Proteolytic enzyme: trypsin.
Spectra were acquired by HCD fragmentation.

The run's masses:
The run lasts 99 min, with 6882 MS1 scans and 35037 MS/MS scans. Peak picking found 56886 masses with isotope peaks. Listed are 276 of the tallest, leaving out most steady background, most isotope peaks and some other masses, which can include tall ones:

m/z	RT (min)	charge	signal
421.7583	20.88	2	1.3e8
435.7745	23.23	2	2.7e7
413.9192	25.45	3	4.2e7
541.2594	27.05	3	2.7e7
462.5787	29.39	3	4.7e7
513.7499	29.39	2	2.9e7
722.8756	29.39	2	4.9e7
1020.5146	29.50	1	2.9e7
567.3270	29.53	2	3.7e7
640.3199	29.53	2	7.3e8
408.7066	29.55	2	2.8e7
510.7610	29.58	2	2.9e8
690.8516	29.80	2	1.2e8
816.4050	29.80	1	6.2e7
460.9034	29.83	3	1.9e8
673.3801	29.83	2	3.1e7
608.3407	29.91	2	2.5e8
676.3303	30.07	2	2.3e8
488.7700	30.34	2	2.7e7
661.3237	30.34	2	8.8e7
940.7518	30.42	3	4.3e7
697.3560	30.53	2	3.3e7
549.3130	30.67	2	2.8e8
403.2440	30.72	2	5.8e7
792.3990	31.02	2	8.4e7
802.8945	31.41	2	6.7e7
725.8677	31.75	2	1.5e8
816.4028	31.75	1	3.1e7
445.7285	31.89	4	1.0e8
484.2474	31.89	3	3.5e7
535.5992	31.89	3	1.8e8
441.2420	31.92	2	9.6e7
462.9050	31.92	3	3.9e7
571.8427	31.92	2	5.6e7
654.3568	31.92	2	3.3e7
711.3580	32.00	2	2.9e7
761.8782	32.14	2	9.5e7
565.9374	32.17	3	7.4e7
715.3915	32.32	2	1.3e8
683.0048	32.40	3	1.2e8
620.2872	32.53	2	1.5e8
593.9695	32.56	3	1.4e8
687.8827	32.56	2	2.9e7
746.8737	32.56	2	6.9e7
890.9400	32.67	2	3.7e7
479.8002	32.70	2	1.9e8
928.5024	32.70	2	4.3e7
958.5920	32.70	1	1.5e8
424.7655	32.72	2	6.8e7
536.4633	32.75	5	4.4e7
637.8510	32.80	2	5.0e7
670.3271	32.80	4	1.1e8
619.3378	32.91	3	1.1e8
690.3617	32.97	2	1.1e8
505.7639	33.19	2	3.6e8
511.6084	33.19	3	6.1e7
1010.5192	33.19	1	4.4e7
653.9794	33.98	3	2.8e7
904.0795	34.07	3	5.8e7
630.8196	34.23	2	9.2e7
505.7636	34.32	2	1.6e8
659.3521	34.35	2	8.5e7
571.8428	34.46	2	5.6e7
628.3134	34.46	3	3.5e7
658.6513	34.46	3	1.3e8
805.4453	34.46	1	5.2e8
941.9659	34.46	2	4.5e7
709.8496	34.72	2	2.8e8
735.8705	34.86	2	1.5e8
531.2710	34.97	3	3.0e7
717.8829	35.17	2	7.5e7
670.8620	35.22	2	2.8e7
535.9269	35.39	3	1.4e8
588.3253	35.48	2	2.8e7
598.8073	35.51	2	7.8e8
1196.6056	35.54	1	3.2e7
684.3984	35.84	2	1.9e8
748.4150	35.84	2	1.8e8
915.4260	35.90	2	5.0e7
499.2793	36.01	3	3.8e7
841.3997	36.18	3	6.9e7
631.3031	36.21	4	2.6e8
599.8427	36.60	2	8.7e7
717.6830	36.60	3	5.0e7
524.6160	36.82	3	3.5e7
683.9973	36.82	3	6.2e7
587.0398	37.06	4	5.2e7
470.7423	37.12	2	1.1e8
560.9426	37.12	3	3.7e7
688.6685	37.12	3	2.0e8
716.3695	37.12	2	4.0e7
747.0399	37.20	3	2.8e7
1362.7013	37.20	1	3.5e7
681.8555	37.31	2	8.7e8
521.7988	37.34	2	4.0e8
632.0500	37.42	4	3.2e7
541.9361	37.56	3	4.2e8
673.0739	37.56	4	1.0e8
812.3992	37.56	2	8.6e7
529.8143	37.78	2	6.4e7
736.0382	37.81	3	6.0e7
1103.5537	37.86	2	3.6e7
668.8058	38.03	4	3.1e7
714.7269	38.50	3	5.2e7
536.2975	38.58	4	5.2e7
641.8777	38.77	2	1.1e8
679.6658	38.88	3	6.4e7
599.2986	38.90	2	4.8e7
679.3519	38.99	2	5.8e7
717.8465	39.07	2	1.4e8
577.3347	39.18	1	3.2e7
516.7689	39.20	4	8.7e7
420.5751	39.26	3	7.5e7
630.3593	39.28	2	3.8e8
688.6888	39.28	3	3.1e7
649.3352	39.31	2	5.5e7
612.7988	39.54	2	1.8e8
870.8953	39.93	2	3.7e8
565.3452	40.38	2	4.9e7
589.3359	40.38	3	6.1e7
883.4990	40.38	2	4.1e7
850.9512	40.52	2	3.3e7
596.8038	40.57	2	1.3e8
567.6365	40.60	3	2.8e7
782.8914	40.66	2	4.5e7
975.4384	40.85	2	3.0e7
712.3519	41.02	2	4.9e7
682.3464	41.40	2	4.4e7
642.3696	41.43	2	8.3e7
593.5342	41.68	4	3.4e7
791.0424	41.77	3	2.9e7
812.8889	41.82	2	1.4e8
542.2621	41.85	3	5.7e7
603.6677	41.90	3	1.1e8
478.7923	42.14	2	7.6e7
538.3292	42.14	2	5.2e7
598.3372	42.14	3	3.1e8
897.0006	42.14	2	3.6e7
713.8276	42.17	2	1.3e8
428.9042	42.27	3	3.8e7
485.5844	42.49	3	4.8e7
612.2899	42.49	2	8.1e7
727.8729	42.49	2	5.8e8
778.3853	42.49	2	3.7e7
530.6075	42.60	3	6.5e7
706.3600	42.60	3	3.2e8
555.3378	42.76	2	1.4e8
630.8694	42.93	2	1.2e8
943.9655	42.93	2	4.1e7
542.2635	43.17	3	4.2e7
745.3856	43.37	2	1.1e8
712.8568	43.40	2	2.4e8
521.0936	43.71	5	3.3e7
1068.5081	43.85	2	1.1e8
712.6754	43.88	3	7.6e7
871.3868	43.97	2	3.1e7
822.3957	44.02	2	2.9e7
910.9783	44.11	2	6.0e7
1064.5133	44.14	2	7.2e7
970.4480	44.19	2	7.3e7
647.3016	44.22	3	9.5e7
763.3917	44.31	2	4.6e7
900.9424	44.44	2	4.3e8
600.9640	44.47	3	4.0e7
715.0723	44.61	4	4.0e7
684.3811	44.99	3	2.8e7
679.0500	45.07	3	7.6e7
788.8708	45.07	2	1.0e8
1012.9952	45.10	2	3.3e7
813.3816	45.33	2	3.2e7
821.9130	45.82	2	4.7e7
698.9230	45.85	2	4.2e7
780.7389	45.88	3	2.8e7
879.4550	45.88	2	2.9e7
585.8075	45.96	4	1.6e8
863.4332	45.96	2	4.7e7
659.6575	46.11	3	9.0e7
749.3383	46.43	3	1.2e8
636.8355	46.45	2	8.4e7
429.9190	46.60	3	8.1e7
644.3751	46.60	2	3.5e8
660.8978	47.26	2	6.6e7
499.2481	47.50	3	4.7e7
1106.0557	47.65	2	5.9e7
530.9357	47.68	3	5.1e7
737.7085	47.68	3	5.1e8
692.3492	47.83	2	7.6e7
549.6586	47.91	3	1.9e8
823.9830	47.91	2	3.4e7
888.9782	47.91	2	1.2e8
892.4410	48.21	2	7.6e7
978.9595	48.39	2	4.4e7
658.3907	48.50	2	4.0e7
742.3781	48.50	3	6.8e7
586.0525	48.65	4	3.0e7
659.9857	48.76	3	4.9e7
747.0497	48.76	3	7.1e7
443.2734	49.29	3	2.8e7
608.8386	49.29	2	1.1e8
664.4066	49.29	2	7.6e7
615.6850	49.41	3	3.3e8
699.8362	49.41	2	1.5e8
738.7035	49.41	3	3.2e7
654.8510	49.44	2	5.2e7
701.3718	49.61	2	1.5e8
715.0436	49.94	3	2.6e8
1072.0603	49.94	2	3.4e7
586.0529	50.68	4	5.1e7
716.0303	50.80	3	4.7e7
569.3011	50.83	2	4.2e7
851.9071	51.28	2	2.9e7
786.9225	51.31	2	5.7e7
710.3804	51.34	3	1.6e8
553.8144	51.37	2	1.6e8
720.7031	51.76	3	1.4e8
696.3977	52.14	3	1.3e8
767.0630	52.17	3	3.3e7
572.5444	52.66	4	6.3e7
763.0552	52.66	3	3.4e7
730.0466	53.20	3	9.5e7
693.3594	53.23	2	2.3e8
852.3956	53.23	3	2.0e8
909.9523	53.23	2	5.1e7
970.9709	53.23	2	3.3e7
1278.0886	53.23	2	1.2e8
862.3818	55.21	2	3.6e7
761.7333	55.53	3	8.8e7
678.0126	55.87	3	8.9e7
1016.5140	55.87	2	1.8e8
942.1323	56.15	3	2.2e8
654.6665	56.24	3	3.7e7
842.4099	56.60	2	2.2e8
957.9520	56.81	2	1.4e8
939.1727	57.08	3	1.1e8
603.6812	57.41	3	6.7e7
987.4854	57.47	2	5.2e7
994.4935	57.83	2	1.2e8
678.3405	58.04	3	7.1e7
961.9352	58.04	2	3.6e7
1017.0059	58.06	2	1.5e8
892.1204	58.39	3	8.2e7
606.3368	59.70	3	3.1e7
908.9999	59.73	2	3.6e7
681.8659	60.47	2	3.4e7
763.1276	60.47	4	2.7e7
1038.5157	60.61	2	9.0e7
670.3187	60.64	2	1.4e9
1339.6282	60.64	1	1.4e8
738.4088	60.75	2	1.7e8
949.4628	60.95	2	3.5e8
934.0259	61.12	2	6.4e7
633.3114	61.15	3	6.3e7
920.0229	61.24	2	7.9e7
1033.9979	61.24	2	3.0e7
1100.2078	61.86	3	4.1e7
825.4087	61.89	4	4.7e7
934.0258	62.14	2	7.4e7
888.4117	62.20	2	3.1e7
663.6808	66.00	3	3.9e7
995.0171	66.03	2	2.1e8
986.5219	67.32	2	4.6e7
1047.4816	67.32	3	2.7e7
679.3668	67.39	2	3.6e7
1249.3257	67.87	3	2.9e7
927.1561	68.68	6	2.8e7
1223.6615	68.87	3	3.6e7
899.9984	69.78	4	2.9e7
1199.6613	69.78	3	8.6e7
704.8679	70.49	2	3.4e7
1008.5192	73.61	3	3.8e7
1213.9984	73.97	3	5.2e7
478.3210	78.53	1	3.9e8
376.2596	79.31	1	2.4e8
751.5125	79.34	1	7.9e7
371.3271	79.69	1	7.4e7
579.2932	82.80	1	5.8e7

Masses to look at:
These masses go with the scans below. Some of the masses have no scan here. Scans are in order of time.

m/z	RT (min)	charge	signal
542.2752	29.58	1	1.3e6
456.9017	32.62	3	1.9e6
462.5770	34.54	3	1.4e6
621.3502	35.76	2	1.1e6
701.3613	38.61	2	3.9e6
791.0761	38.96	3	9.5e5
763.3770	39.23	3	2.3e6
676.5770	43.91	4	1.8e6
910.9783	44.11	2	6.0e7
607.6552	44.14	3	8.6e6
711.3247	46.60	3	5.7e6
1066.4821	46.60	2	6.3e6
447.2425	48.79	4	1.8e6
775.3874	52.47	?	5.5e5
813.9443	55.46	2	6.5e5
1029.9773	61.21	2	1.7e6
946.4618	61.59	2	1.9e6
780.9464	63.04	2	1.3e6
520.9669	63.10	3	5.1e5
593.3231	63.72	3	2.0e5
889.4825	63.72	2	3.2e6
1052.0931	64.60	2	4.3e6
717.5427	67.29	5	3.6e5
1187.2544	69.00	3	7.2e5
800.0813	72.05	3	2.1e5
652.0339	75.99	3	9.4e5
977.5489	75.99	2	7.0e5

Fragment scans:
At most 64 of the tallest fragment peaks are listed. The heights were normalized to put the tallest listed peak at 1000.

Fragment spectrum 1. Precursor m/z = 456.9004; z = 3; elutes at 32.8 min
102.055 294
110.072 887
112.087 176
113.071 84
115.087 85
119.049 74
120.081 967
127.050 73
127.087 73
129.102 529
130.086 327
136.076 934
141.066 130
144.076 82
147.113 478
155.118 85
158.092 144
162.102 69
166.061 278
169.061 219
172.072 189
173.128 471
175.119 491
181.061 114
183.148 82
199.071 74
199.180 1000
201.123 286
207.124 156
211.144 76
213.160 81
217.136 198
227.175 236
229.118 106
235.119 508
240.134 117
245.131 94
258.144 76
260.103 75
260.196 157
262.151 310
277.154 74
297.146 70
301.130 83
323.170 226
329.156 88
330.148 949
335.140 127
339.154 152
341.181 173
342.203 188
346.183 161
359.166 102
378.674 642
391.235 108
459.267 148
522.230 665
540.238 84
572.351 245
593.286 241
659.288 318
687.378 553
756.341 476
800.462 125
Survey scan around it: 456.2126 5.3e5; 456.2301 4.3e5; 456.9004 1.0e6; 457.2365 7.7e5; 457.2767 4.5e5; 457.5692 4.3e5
Peak assignments: y1 +R at 175.119, y2 +S at 262.151, y3 +N[-17.0265] at 359.166, y4 +Y at 522.230, y5 +H at 659.288, y5^2 at 330.148, y6 +P at 756.341, y6^2 at 378.674, y1-NH3 at 158.092, b2-H2O at 169.061, a1 at 102.055, int GSL-H2O at 240.134, int GSL at 258.144, imm(H) at 110.072, imm(R-NH3) at 112.087, imm(Y) at 136.076
Best match: EGSLLLPHYN[-17.0265]SR (long shot, 35%); else EGSILLPHYN[-17.0265]SR (long shot, 35%)
Leucine and isoleucine cannot be told apart here.

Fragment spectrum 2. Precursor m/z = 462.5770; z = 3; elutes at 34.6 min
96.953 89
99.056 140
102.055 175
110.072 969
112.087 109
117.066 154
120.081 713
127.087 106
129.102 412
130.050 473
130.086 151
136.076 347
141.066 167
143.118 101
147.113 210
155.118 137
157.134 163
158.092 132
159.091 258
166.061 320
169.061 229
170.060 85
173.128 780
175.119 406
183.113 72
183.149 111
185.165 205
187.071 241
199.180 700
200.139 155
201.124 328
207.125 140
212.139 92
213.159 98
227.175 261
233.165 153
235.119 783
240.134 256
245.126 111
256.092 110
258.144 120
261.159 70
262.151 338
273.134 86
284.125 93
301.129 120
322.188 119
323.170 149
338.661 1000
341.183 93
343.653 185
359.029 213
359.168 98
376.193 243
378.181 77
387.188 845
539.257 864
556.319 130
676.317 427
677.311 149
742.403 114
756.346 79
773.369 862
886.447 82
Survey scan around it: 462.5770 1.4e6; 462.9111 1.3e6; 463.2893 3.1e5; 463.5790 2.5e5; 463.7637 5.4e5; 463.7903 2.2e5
Peak assignments: y1 +R at 175.119, y2 +S at 262.151, y3 +N at 376.193, y4 +Y at 539.257, y5 +H at 676.317, y5^2 at 338.661, y6 +P at 773.369, y7 +L at 886.447, b2 +EG at 187.071, b4 +SL at 387.188, y1-NH3 at 158.092, y2-NH3 at 245.126, y3-NH3 at 359.168, y6-NH3 at 756.346, y6-H2O^2 at 378.181, b2-H2O at 169.061, b3-H2O at 256.092, a1 at 102.055, int SL-CO at 173.128, int SL-H2O at 183.113, int LL-CO at 199.180, int SL at 201.124, int PH-CO at 207.125, int LL at 227.175, int PH at 235.119, int GSL-H2O at 240.134, int GSL at 258.144, int HY-CO at 273.134, int HY at 301.129, imm(H) at 110.072, imm(R-NH3) at 112.087, imm(Y) at 136.076
Best match: EGSLLLPHYNSR (toss-up, 50%); else EGSILLPHYNSR (toss-up, 50%)
Leucine and isoleucine cannot be told apart here.

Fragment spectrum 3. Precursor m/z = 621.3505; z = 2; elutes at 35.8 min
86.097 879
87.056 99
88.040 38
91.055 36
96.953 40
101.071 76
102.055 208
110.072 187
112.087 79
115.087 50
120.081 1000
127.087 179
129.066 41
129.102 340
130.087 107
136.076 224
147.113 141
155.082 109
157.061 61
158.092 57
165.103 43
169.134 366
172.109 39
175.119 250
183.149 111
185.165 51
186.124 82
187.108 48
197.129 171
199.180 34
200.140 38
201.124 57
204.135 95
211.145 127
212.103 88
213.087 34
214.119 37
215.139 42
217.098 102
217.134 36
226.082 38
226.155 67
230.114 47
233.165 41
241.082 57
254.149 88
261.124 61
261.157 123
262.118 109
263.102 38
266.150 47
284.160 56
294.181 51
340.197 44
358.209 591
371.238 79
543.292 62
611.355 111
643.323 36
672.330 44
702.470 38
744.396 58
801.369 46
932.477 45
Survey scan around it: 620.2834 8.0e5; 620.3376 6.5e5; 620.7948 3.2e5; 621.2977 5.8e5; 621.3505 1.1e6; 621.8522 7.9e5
Peak assignments: y1 +K at 147.113, y2 +G at 204.135, y3 +G at 261.157, y4 +P at 358.209, y7 +PGV at 611.355, y10 +SSF at 932.477, b2 +IP at 211.145, y1-H2O at 129.102, y1-NH3 at 130.087, y2-H2O at 186.124, y2-NH3 at 187.108, y4-H2O at 340.197, a2 at 183.149, int PG-CO at 127.087, int PG at 155.082, int PV-CO at 169.134, int PV at 197.129, int PGG at 212.103, int PGV at 254.149, int PVS-H2O at 266.150, int PVS at 284.160, imm(L/I) at 86.097, imm(F) at 120.081
Best match: IPVSSFPGVPGGK (near certain, 98%)

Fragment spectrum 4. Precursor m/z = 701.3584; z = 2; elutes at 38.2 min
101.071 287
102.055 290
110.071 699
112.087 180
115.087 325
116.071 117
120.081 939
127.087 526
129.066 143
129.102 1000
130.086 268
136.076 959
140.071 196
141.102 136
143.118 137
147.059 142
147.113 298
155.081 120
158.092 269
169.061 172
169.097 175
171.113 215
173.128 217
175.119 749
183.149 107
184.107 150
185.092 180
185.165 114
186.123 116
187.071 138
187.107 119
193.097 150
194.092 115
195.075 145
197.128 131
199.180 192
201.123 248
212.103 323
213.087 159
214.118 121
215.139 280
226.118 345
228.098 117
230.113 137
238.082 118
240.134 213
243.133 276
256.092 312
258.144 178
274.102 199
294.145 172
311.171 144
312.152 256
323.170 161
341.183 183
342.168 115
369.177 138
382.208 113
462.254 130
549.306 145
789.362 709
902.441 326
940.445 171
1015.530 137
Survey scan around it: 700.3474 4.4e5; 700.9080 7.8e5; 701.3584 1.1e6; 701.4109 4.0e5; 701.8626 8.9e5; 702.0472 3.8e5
Peak assignments: y1 +R at 175.119, y6 at 789.362, y7 +L at 902.441, y8 +L at 1015.530, b2 +EG at 187.071, b3 +S at 274.102, y1-NH3 at 158.092, b2-H2O at 169.061, b3-H2O at 256.092, b4-H2O at 369.177, a1 at 102.055, int GSL-H2O at 240.134, int GSL at 258.144, imm(H) at 110.071, imm(R-NH3) at 112.087, imm(Y) at 136.076
Best match: EGSLLLPH[+15.9949]YNSR (long shot, 35%); else EGSLLLP[+15.9949]HYNSR (long shot, 20%); else EGSILLP[+15.9949]HYNSR (long shot, 20%)

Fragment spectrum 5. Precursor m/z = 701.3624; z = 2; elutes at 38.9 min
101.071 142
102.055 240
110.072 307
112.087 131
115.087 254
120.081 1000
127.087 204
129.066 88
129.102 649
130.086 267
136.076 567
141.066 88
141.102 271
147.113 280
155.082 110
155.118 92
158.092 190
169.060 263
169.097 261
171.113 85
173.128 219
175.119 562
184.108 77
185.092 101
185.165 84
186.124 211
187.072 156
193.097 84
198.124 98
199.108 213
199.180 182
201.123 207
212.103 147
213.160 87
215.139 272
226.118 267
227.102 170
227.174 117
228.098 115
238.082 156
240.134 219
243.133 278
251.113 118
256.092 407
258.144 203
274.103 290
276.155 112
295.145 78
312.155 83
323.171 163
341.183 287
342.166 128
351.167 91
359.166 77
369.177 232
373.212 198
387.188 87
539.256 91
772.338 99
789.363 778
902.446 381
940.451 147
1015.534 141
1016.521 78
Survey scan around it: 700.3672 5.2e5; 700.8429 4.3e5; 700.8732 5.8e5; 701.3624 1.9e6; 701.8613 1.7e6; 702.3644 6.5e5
Peak assignments: y1 +R at 175.119, y4 +YNS at 539.256, y6 +PH[+15.9949] at 789.363, y7 +L at 902.446, y8 +L at 1015.534, b2 +EG at 187.072, b3 +S at 274.103, b4 +L at 387.188, y1-NH3 at 158.092, y3-NH3 at 359.166, y6-NH3 at 772.338, b2-H2O at 169.060, b3-H2O at 256.092, b4-H2O at 369.177, a1 at 102.055, int GSL-H2O at 240.134, int GSL at 258.144, imm(H) at 110.072, imm(R-NH3) at 112.087, imm(Y) at 136.076
Best match: EGSLLLPH[+15.9949]YNSR (long shot, 35%); else EGSLLLP[+15.9949]HYNSR (long shot, 20%); else EGSILLP[+15.9949]HYNSR (long shot, 20%)

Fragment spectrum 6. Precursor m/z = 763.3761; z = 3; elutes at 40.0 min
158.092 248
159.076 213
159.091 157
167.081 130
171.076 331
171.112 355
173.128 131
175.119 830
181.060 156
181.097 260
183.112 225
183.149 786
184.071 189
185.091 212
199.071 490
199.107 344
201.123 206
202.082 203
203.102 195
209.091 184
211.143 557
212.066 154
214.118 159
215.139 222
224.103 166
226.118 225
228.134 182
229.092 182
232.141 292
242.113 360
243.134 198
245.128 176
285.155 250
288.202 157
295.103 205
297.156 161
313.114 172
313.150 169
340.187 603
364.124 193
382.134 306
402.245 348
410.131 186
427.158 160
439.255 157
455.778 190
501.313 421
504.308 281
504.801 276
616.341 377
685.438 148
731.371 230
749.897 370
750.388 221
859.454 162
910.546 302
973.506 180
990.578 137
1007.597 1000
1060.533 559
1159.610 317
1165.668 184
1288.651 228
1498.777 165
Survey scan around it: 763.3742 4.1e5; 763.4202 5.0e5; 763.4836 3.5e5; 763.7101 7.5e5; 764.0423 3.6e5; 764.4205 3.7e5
Peak assignments: y1 +R at 175.119, y2 +G at 232.141, y4 +AV at 402.245, y5 +V at 501.313, y6 +D at 616.341, y7 +D at 731.371, y8 +K at 859.454, y9 +N at 973.506, y10 +S at 1060.533, y11 +V at 1159.610, y12 +E at 1288.651, y14 +PL at 1498.777, y14^2 at 749.897, y1-NH3 at 158.092, b2-H2O at 199.071, b3-H2O at 313.114, b4-H2O at 427.158, int AVG at 228.134, int PLE at 340.187, int PLEV at 439.255
Best match: ESNNFPTPLEVSNKDDVAVGR (near certain, 99%)

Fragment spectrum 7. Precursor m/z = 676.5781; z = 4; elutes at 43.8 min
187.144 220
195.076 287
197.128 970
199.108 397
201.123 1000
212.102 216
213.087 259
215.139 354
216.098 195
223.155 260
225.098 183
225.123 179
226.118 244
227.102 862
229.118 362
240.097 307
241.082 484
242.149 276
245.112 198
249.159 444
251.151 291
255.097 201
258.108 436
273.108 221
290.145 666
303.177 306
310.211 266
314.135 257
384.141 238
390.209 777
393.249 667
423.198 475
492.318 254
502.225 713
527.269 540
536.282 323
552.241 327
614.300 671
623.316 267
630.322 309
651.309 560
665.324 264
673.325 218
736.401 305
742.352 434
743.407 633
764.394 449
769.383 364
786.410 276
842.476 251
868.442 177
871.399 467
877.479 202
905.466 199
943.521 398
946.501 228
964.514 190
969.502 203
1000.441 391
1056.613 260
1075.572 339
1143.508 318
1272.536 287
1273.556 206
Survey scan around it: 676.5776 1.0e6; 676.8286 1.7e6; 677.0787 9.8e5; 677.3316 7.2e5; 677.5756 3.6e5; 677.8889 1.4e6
Peak assignments: y2 +QR at 303.177, y3 +S at 390.209, y4 +H at 527.269, y5 +S at 614.300, y6 +Q at 742.352, y7 +E at 871.399, y8 +E at 1000.441, y9 +E[+14.0157] at 1143.508, y10 +E at 1272.536, b2 +VE at 229.118, b6 at 651.309, b7 +I at 764.394, b8 +I at 877.479, b9 +S at 964.514, b9-H2O at 946.501, a2 at 201.123, a6 at 623.316, a7 at 736.401, int SPE at 314.135, int DGLH at 423.198
Best match: VEDGLHIISPELQEE[+14.0157]EEQSHSQR (likely, 70%); else VEDGLHIISPELQE[+14.0157]EEEQSHSQR (long shot, 10%)
Positional isomers that this scan does not fully resolve.

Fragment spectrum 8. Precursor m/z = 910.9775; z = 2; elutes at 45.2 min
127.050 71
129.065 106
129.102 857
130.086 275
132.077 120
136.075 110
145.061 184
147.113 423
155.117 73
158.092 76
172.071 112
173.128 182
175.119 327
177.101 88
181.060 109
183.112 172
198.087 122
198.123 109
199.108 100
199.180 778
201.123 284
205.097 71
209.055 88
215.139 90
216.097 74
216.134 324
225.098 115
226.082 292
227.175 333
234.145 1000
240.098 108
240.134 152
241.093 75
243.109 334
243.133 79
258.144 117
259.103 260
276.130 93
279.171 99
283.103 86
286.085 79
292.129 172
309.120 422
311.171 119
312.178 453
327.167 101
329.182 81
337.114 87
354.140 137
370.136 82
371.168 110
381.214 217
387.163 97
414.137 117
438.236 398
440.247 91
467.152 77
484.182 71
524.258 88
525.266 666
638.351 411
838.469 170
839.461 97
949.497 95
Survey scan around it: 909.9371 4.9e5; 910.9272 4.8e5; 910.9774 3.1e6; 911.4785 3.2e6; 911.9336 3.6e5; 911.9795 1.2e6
Peak assignments: y1 +K at 147.113, y2 +S at 234.145, y3 +F at 381.214, y4 +G at 438.236, y5 +S at 525.266, y6 +L at 638.351, y8 +SI at 838.469, b2 +LL at 227.175, y1-H2O at 129.102, y1-NH3 at 130.086, y2-H2O at 216.134, y9-NH3 at 949.497, a2 at 199.180, int LSG-H2O at 240.134, int SGN-H2O at 241.093, int LSG at 258.144, int SGN at 259.103, int SGF at 292.129, int QSI-H2O at 311.171, int QSI at 329.182, int QNQ at 371.168, int SGNQ at 387.163
Best match: LLSGNQNQQSILSGFSK (near certain, 99%)

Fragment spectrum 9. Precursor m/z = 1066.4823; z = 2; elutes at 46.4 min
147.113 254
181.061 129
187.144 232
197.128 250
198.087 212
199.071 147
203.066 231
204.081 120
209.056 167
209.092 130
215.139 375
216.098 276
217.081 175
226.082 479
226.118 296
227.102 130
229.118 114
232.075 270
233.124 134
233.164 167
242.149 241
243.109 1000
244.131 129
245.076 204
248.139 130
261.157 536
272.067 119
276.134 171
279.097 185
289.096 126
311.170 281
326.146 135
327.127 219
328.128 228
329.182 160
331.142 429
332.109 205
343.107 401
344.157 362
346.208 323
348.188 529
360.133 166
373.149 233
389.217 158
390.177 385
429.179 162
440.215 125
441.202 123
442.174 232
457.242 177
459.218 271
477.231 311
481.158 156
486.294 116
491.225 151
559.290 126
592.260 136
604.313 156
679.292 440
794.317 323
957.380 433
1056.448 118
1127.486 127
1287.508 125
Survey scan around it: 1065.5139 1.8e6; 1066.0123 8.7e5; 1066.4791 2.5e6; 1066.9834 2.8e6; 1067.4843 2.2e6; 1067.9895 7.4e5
Peak assignments: y1 +K at 147.113, y2 +N at 261.157, y3 +S at 348.188, y4 +E at 477.231, y5 +D at 592.260, y6 +S at 679.292, y7 +D at 794.317, y8 +Y at 957.380, y9 +V at 1056.448, y10 +A at 1127.486, y11 +C[+57.0215] at 1287.508, b2 +LT at 215.139, b3 +N at 329.182, b4 +Q at 457.242, b5 +F at 604.313, y2-NH3 at 244.131, y4-H2O at 459.218, b2-H2O at 197.128, b3-H2O at 311.170, b4-NH3 at 440.215, a2 at 187.144, int TNQ-H2O at 326.146, int C[+57.0215]AV at 331.142, int SDE at 332.109, int TNQ at 344.157, int QC[+57.0215]A at 360.133, int QFL at 389.217, int NQF at 390.177, int YDSD at 481.158, int TNQF at 491.225
Best match: LTNQFLQC[+57.0215]AVYDSDESNK (near certain, 99%)

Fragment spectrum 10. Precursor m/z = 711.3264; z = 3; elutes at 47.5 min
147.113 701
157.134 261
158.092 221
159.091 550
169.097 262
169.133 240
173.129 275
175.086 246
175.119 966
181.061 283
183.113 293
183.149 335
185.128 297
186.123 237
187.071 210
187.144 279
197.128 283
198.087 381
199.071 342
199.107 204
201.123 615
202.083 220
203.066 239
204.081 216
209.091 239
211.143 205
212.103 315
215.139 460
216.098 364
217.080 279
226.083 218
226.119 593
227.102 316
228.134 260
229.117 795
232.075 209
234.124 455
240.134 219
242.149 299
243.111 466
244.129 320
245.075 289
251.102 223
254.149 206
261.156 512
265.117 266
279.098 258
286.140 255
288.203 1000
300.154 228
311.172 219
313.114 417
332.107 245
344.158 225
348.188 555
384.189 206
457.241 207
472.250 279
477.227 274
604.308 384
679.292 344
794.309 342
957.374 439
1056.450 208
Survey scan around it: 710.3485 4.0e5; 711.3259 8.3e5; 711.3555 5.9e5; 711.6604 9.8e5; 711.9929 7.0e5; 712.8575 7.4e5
The same neutral mass as scan 9, at another charge. Shared peaks include that scan's y1, y2, y3, y4, y6, y7, y8 and y9.
Peak assignments: y1 +K at 147.113, y2 +N at 261.156, y3 +S at 348.188, y4 +E at 477.227, y6 +SD at 679.292, y7 +D at 794.309, y8 +Y at 957.374, y9 +V at 1056.450, b2 +LT at 215.139, b4 +NQ at 457.241, b5 +F at 604.308, y2-NH3 at 244.129, b2-H2O at 197.128, b3-H2O at 311.172, a2 at 187.144, int SDE at 332.107, int TNQ at 344.158
Best match: LTNQFLQC[+57.0215]AVYDSDESNK (near certain, 99%)

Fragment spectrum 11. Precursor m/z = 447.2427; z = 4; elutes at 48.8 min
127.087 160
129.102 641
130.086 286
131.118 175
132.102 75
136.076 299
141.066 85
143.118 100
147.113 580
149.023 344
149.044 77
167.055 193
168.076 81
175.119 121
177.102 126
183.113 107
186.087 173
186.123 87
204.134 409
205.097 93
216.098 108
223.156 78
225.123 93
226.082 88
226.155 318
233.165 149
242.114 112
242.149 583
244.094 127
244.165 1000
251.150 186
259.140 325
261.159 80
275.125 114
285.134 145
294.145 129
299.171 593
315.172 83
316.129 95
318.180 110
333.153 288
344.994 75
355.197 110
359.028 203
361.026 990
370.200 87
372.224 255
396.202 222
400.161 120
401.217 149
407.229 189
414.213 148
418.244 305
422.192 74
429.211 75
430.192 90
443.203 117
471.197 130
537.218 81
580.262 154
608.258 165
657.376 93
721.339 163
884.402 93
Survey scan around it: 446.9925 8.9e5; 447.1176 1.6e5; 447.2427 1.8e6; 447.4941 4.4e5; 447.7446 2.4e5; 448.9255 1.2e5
Peak assignments: y1 +K at 147.113, y2 +P at 244.165, y3 +Y at 407.229, y5 +HL at 657.376, b2 +IQ at 242.149, b3 +G at 299.171, y1-H2O at 129.102, y1-NH3 at 130.086, y2-H2O at 226.155, b2-NH3 at 225.123, b4-NH3 at 429.211, int GFI at 318.180, int QGF at 333.153, int DFH at 400.161, int HLY at 414.213, int FHH at 422.192, int ADFH at 471.197, int DFHH at 537.218, imm(Y) at 136.076
Best match: IQGFIVADFHHLYPK at M+1 (very likely, 90%)

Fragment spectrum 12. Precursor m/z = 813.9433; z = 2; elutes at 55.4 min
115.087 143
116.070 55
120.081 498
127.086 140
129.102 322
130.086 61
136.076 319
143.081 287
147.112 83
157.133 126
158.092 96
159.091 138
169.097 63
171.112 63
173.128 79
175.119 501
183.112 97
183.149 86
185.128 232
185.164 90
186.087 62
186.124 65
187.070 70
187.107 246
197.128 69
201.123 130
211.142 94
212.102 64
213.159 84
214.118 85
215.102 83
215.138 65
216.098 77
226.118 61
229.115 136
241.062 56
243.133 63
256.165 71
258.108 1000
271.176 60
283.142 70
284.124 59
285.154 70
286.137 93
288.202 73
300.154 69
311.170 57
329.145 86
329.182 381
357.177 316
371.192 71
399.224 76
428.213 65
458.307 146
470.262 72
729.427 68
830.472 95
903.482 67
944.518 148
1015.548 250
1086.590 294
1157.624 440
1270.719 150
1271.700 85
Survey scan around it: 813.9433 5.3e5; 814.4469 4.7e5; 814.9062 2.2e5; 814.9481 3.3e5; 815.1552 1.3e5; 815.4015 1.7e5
Peak assignments: y1 +R at 175.119, y2 +L at 288.202, y4 +VA at 458.307, y7 +AAE at 729.427, y8 +T at 830.472, y9 +N at 944.518, y10 +A at 1015.548, y11 +A at 1086.590, y12 +A at 1157.624, y13 +I at 1270.719, b2 +AA at 143.081, b3 +D at 258.108, b4 +V at 357.177, b5 +I at 470.262, y1-NH3 at 158.092, y2-NH3 at 271.176, a2 at 115.087, a4 at 329.182, int IA-CO at 157.133, int VA at 171.112, int IA at 185.128, int VI-CO at 185.164, int AN at 186.087, int AD at 187.070, int DV-CO at 187.107, int VI at 213.159, int AAA at 214.118, int DV at 215.102, int NT at 216.098, int IAA at 256.165, int ADV at 286.137, int AEV at 300.154, int AAEV at 371.192, int ADVI at 399.224
Best match: AADVIAAANTAAEVALR (near certain, 98%)

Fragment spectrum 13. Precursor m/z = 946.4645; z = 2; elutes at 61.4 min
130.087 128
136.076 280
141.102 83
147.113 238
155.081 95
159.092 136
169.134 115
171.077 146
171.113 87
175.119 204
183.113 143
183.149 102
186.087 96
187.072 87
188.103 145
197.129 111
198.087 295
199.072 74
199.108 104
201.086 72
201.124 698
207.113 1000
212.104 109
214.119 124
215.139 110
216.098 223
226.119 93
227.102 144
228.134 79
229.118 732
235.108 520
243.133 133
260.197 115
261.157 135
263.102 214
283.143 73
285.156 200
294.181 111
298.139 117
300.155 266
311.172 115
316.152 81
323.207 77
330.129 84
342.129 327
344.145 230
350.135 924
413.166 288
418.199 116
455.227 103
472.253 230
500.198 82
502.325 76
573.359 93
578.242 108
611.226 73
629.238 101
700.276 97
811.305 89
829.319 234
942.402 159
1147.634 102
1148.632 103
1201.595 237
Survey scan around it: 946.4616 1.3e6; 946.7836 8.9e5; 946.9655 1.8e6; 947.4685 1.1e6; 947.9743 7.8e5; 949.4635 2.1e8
Peak assignments: y1 +K at 147.113, y2 +I at 260.197, y4 +EI at 502.325, y5 +A at 573.359, y11 at 1201.595, b2 +SF at 235.108, b3 +D at 350.135, b5 +ID at 578.242, y1-NH3 at 130.087, a2 at 207.113, int EAE at 330.129, int PED at 342.129, int DID at 344.145, int PEDA at 413.166, int PEDAS at 500.198, int PEDASE at 629.238
Best match: SFDIDLPEDASEAEIIK (near certain, 99%)

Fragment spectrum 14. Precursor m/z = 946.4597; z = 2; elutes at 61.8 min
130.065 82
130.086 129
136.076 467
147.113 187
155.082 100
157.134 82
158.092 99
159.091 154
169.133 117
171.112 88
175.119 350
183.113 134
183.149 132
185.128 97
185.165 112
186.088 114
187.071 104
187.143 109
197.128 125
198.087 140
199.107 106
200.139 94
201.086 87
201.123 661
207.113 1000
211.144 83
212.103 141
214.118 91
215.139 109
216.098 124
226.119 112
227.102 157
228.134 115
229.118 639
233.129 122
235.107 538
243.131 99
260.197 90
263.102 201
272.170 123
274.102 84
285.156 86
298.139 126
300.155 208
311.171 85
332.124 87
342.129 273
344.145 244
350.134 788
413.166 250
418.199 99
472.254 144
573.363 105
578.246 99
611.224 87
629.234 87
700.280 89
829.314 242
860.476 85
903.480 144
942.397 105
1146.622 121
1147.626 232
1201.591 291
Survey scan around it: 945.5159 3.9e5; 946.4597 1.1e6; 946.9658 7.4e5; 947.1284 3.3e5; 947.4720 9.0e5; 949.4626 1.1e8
Same precursor as scan 13 and at about the same time. Recurring here: that scan's b2, b3, b5, y1, y2, y5 and y11.
Peak assignments: y1 +K at 147.113, y2 +I at 260.197, y5 +AEI at 573.363, y8 +ASE at 860.476, y11 +PED at 1201.591, b2 +SF at 235.107, b3 +D at 350.134, b5 +ID at 578.246, y1-NH3 at 130.086, b3-H2O at 332.124, a2 at 207.113, int DAS at 274.102, int PED at 342.129, int DID at 344.145, int PEDA at 413.166
Best match: SFDIDLPEDASEAEIIK (near certain, 99%)

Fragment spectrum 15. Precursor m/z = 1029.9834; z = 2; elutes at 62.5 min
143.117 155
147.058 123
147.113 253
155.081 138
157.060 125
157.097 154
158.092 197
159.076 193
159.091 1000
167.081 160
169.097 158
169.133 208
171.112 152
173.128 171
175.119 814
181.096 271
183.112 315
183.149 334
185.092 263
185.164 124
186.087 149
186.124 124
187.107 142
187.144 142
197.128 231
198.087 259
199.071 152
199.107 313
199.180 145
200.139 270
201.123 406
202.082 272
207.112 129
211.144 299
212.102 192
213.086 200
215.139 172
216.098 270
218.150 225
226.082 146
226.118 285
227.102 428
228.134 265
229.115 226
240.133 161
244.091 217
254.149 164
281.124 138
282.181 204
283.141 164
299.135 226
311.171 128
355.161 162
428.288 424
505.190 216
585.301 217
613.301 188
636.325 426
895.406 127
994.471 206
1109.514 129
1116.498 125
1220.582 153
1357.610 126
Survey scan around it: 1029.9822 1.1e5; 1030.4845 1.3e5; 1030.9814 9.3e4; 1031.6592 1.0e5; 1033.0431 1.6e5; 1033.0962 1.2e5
Peak assignments: y1 +R at 175.119, y5 at 636.325, y8 +SGD at 895.406, y9 +V at 994.471, y12 +TFD at 1357.610, b3 +GGT at 216.098, y1-NH3 at 158.092, b3-H2O at 198.087, b4-H2O at 299.135, imm(W) at 159.091
Best match: GGTTLNSATFDVSGDGFWAR (very likely, 90%)

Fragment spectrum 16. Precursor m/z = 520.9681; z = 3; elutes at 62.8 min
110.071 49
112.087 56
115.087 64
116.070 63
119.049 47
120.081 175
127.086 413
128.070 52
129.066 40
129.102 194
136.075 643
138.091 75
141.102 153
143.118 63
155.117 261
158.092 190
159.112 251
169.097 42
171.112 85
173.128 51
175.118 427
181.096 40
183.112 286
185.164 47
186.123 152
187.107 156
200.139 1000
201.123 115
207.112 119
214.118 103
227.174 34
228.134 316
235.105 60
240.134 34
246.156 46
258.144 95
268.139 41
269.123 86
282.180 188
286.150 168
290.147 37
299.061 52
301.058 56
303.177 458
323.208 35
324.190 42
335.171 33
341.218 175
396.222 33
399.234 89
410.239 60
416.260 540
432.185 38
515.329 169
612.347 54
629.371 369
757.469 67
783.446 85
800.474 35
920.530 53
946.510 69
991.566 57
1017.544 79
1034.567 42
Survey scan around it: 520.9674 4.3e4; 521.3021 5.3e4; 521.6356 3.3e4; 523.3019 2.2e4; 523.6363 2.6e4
Peak assignments: y1 +R at 175.118, y2 +A at 246.156, y3 +G at 303.177, y4 +I at 416.260, y5 +V at 515.329, y6 +N at 629.371, y7 +K[+43.0058] at 800.474, y9 +AY at 1034.567, b2 +NL at 228.134, b3 +L at 341.218, y1-NH3 at 158.092, y3-NH3 at 286.150, y4-NH3 at 399.234, y6-NH3 at 612.347, y7-NH3 at 783.446, y8-NH3 at 946.510, y9-NH3 at 1017.544, b3-H2O at 323.208, b3-NH3 at 324.190, b4-H2O at 410.239, a2 at 200.139, int GA at 129.066, int VA-CO at 143.118, int SV-CO at 159.112, int SV-H2O at 169.097, int VA at 171.112, int LS-CO at 173.128, int LS-H2O at 183.112, int NV-CO at 186.123, int SV at 187.107, int LS at 201.123, int AY-CO at 207.112, int NV at 214.118, int LL at 227.174, int AY at 235.105, int SVA-H2O at 240.134, int SVA at 258.144, int YK[+43.0058] at 335.171, imm(R-NH3) at 112.087, imm(Y) at 136.075
Best match: NLLSVAYK[+43.0058]NVIGAR (very likely, 90%)

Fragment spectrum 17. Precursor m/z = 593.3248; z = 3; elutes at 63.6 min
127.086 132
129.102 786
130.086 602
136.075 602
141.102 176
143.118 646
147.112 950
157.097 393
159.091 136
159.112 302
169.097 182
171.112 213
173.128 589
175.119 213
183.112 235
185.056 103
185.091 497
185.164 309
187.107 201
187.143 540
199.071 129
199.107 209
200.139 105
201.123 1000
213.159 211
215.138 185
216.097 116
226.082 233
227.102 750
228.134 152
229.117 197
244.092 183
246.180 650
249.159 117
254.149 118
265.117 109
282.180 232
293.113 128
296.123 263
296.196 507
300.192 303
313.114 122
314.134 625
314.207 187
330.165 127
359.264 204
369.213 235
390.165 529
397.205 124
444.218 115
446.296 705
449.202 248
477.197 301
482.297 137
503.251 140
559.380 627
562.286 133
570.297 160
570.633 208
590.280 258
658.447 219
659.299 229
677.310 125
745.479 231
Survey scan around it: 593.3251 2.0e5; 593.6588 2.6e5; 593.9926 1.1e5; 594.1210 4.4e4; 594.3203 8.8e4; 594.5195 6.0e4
Peak assignments: y1 +K at 147.112, y2 +V at 246.180, y3 +L at 359.264, y4 +S at 446.296, y5 +I at 559.380, y6 +V at 658.447, y7 +S at 745.479, b2 +SP at 185.091, b3 +E at 314.134, b4 +Y at 477.197, b5 +L at 590.280, b6 +S at 677.310, y1-H2O at 129.102, y1-NH3 at 130.086, y4-NH3^2 at 215.138, b3-H2O at 296.123, b6-H2O at 659.299, a2 at 157.097, a4 at 449.202, a5 at 562.286, int SVI-H2O at 282.180, int LSL-H2O at 296.196, int SVI at 300.192, int LSL at 314.207, int PEY at 390.165, int PEYL at 503.251, imm(Y) at 136.075
Best match: SPEYLSLNESVISLVK (near certain, 99%)

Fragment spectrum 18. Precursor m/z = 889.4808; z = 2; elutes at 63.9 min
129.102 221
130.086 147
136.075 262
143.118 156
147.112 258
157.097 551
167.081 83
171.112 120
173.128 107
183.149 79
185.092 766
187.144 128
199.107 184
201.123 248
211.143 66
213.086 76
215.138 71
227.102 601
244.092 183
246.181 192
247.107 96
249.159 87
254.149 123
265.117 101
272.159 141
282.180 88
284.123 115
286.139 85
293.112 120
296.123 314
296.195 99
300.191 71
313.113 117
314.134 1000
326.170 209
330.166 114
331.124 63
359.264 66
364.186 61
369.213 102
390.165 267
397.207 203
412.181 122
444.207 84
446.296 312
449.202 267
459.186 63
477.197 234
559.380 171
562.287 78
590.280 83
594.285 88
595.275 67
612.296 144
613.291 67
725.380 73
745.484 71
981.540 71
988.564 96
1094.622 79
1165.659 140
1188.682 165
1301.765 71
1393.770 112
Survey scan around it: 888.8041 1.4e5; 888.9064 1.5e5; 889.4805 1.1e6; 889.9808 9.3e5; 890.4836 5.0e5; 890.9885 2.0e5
The same neutral mass as scan 17, at another charge and at about the same time. The peaks in common include scan 17's b4, b5, y1, y2, y3, y4, y5 and y7.
Peak assignments: y1 +K at 147.112, y2 +V at 246.181, y3 +L at 359.264, y4 +S at 446.296, y5 +I at 559.380, y7 +SV at 745.484, y9 +NE at 988.564, y11 +SL at 1188.682, y12 +L at 1301.765, b2 +SP at 185.092, b3 +E at 314.134, b4 +Y at 477.197, b5 +L at 590.280, y1-H2O at 129.102, y1-NH3 at 130.086, b2-H2O at 167.081, b3-H2O at 296.123, b4-H2O at 459.186, a2 at 157.097, a3 at 286.139, a4 at 449.202, a5 at 562.287, int LS-CO at 173.128, int PE-CO at 199.107, int LS at 201.123, int PE at 227.102, int NE at 244.092, int EY-CO at 265.117, int SVI-H2O at 282.180, int EY at 293.112, int SVI at 300.191, int NES-H2O at 313.113, int NES at 331.124, int YLS at 364.186, int PEY at 390.165, int SLNE at 444.207, imm(Y) at 136.075
Best match: SPEYLSLNESVISLVK (near certain, 99%)

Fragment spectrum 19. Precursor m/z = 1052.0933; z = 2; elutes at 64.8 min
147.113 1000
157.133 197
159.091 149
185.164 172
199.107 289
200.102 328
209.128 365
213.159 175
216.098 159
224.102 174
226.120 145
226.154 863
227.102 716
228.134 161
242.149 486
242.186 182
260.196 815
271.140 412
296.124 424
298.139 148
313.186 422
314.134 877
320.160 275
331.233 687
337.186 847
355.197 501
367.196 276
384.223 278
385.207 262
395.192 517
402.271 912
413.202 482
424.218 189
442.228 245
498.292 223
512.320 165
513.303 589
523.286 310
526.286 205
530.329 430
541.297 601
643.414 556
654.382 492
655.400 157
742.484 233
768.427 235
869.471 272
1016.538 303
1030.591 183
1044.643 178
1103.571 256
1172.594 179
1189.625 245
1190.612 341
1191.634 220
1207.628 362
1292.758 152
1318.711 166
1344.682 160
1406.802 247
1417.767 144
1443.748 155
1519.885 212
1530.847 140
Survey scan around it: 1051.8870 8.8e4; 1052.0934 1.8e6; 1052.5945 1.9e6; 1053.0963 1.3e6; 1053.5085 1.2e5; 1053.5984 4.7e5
Peak assignments: no assignments
Best match: not identified

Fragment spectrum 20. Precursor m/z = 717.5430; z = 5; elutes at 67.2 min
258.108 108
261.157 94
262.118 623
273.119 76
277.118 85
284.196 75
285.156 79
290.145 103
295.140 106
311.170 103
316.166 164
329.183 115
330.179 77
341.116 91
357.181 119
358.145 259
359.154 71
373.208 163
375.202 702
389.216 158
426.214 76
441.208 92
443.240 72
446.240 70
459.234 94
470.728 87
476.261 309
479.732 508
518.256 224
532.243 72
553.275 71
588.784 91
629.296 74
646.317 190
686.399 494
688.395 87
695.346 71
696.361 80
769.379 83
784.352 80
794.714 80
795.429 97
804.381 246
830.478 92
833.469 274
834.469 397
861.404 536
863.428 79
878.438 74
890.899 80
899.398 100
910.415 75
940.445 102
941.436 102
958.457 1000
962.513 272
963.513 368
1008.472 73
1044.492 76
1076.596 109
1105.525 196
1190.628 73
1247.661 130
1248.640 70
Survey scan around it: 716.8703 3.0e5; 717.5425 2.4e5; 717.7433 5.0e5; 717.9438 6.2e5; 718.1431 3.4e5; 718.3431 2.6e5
Peak assignments: y2 +DR at 290.145, y3 +V at 389.216, y4 +E at 518.256, y5 +Q at 646.317, y7 +SA at 804.381, y8 +G at 861.404, y9 +P at 958.457, y9^2 at 479.732, y10 +F at 1105.525, y16^2 at 899.398, y21^3 at 794.714, b2 +NF at 262.118, b3 +L at 375.202, b4 +A at 446.240, y2-NH3 at 273.119, y9-H2O at 940.445, y9-NH3 at 941.436, y9-H2O^2 at 470.728, int QE at 258.108, int FL at 261.157, int ISQ-H2O at 311.170, int ISQ at 329.183, int PGSAQ at 441.208
Best match: NFLAGEEDNVISQIQKPVEDLTFPGSAQEVDR with a calcium ion in place of two protons (+37.947 Da) (unlocalised) (toss-up, 40%)

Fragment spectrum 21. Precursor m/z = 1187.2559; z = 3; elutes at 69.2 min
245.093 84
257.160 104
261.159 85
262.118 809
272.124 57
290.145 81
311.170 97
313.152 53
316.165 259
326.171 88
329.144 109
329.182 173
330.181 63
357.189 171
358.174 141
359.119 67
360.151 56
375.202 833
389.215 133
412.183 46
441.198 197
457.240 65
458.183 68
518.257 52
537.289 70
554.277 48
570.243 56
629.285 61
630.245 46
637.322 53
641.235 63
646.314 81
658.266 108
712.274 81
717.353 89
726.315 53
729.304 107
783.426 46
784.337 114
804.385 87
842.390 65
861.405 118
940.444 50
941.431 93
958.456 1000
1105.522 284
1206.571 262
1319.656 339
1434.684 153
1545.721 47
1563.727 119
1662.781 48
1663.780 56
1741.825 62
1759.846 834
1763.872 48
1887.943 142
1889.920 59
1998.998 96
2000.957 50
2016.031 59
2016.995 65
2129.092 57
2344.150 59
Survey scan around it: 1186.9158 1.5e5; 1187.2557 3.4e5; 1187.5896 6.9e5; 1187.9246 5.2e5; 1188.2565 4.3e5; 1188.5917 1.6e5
Peak assignments: y2 +DR at 290.145, y3 +V at 389.215, y4 +E at 518.257, y6 +AQ at 717.353, y7 +S at 804.385, y8 +G at 861.405, y9 +P at 958.456, y10 +F at 1105.522, y11 +T at 1206.571, y12 +L at 1319.656, y13 +D at 1434.684, y14 +E at 1563.727, y15 +V at 1662.781, y16 +P at 1759.846, y17 +K at 1887.943, y19 +IQ at 2129.092, b2 +NF at 262.118, b3 +L at 375.202, b6 +AGE[+14.0157] at 646.314, y9-H2O at 940.444, y9-NH3 at 941.431, y14-H2O at 1545.721, y16-H2O at 1741.825, b2-NH3 at 245.093, b3-H2O at 357.189, b3-NH3 at 358.174, b6-NH3 at 629.285, int QK at 257.160, int FL at 261.159, int AGE[+14.0157] at 272.124, int ISQ-H2O at 311.170, int PGSA at 313.152, int PVE at 326.171, int DNV at 329.144, int ISQ at 329.182, int EDN at 359.119, int PVED at 441.198, int SQIQ at 457.240, int PVEDL at 554.277, y15 M+1 at 1663.780
Best match: NFLAGE[+14.0157]EDNVISQIQKPVEDLTFPGSAQEVDR (long shot, 35%); else NFLAGEE[+14.0157]DNVISQIQKPVEDLTFPGSAQEVDR (long shot, 35%); else NFLAGEED[+14.0157]NVISQIQKPVEDLTFPGSAQEVDR (long shot, 15%)
Positional isomers that this scan does not fully resolve.

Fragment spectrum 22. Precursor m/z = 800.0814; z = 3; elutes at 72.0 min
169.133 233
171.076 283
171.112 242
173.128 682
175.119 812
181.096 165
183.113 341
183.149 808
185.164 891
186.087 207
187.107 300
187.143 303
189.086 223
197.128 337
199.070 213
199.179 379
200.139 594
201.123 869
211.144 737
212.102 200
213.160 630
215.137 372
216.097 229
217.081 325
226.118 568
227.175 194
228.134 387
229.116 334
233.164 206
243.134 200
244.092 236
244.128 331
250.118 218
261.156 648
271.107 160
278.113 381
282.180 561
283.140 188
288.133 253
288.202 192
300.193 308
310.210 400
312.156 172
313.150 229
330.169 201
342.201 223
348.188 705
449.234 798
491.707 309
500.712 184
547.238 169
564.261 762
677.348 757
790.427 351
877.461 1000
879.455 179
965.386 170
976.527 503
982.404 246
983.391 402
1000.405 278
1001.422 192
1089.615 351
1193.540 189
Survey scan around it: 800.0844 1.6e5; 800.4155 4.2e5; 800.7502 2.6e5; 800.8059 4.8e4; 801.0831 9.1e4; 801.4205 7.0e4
Peak assignments: y2 +NK at 261.156, y3 +S at 348.188, y4 +T at 449.234, y5 +D at 564.261, y6 +L at 677.348, y7 +L at 790.427, y8 +S at 877.461, y9 +V at 976.527, y10 +I at 1089.615, b2 +WT at 288.133, b8 at 1000.405, y2-NH3 at 244.128, y6-H2O^2 at 330.169, b8-H2O at 982.404, b8-NH3 at 983.391, b10-NH3 at 1193.540, int IVS-H2O at 282.180, int IVS at 300.193, int PLV at 310.210, int NTP at 313.150, int LLD at 342.201
Best match: WTYNYGNTPLVIVSLLDTSNK (near certain, 99%)

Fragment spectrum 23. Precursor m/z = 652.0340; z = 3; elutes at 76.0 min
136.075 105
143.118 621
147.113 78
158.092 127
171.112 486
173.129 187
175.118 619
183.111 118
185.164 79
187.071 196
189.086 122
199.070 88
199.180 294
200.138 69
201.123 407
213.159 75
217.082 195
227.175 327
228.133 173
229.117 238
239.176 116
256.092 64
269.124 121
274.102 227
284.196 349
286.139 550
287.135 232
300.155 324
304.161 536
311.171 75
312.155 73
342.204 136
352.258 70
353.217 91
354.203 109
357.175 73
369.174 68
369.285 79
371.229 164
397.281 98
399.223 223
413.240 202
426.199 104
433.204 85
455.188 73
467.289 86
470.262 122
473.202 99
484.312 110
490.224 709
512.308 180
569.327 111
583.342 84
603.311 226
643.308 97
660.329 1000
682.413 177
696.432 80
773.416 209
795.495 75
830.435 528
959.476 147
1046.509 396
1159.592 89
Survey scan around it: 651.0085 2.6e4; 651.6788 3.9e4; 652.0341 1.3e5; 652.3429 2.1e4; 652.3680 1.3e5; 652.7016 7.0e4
Peak assignments: y1 +R at 175.118, y2 +E at 304.161, y3 +E at 433.204, y4 +G at 490.224, y5 +L at 603.311, y6 +G at 660.329, y7 +L at 773.416, y8 +G at 830.435, y9 +E at 959.476, y10 +S at 1046.509, y11 +L at 1159.592, b2 +VA at 171.112, b3 +D at 286.139, b4 +I at 399.223, b5 +L at 512.308, b7 +LG at 682.413, b8 +L at 795.495, y1-NH3 at 158.092, y2-NH3 at 287.135, y4-NH3 at 473.202, y6-NH3 at 643.308, a2 at 143.118, a4 at 371.229, a5 at 484.312, int LS-CO at 173.129, int LS-H2O at 183.111, int AD at 187.071, int SE-CO at 189.086, int SE-H2O at 199.070, int IL-CO at 199.180, int LS at 201.123, int SE at 217.082, int IL at 227.175, int GLG at 228.133, int DI at 229.117, int SEG-H2O at 256.092, int SEG at 274.102, int LLG at 284.196, int ADI at 300.155, int DIL at 342.204, int EGLG at 357.175, int ILLG at 397.281, int ADIL at 413.240
Best match: VADILLGLLSEGLGLGEER (near certain, 99%)

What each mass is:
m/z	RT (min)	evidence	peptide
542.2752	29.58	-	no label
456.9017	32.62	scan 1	EGSLLLPHYN[-17.0265]SR (only a guess)
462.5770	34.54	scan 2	EGSLLLPHYNSR (I or L uncertain)
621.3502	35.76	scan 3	IPVSSFPGVPGGK
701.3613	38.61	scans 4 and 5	EGSLLLPH[+15.9949]YNSR (only a guess)
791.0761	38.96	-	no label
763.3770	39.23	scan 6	ESNNFPTPLEVSNKDDVAVGR
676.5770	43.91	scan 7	VEDGLHIISPELQEE[+14.0157]EEQSHSQR (uncertain)
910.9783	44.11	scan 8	LLSGNQNQQSILSGFSK
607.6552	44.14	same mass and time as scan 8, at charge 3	LLSGNQNQQSILSGFSK
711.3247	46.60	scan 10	LTNQFLQC[+57.0215]AVYDSDESNK
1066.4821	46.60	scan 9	LTNQFLQC[+57.0215]AVYDSDESNK
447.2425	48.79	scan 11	IQGFIVADFHHLYPK at M+1
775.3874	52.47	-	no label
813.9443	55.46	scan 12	AADVIAAANTAAEVALR
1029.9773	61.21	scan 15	GGTTLNSATFDVSGDGFWAR
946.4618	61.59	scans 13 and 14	SFDIDLPEDASEAEIIK
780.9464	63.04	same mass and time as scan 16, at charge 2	NLLSVAYK[+43.0058]NVIGAR
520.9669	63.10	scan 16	NLLSVAYK[+43.0058]NVIGAR
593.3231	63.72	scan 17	SPEYLSLNESVISLVK
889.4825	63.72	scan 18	SPEYLSLNESVISLVK
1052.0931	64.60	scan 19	no label
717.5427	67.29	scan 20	NFLAGEEDNVISQIQKPVEDLTFPGSAQEVDR with a calcium ion in place of two protons (+37.947 Da); the site is not settled (only a guess)
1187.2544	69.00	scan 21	NFLAGE[+14.0157]EDNVISQIQKPVEDLTFPGSAQEVDR (site uncertain)
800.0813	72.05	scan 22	WTYNYGNTPLVIVSLLDTSNK
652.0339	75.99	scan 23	VADILLGLLSEGLGLGEER
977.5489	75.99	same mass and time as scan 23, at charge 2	VADILLGLLSEGLGLGEER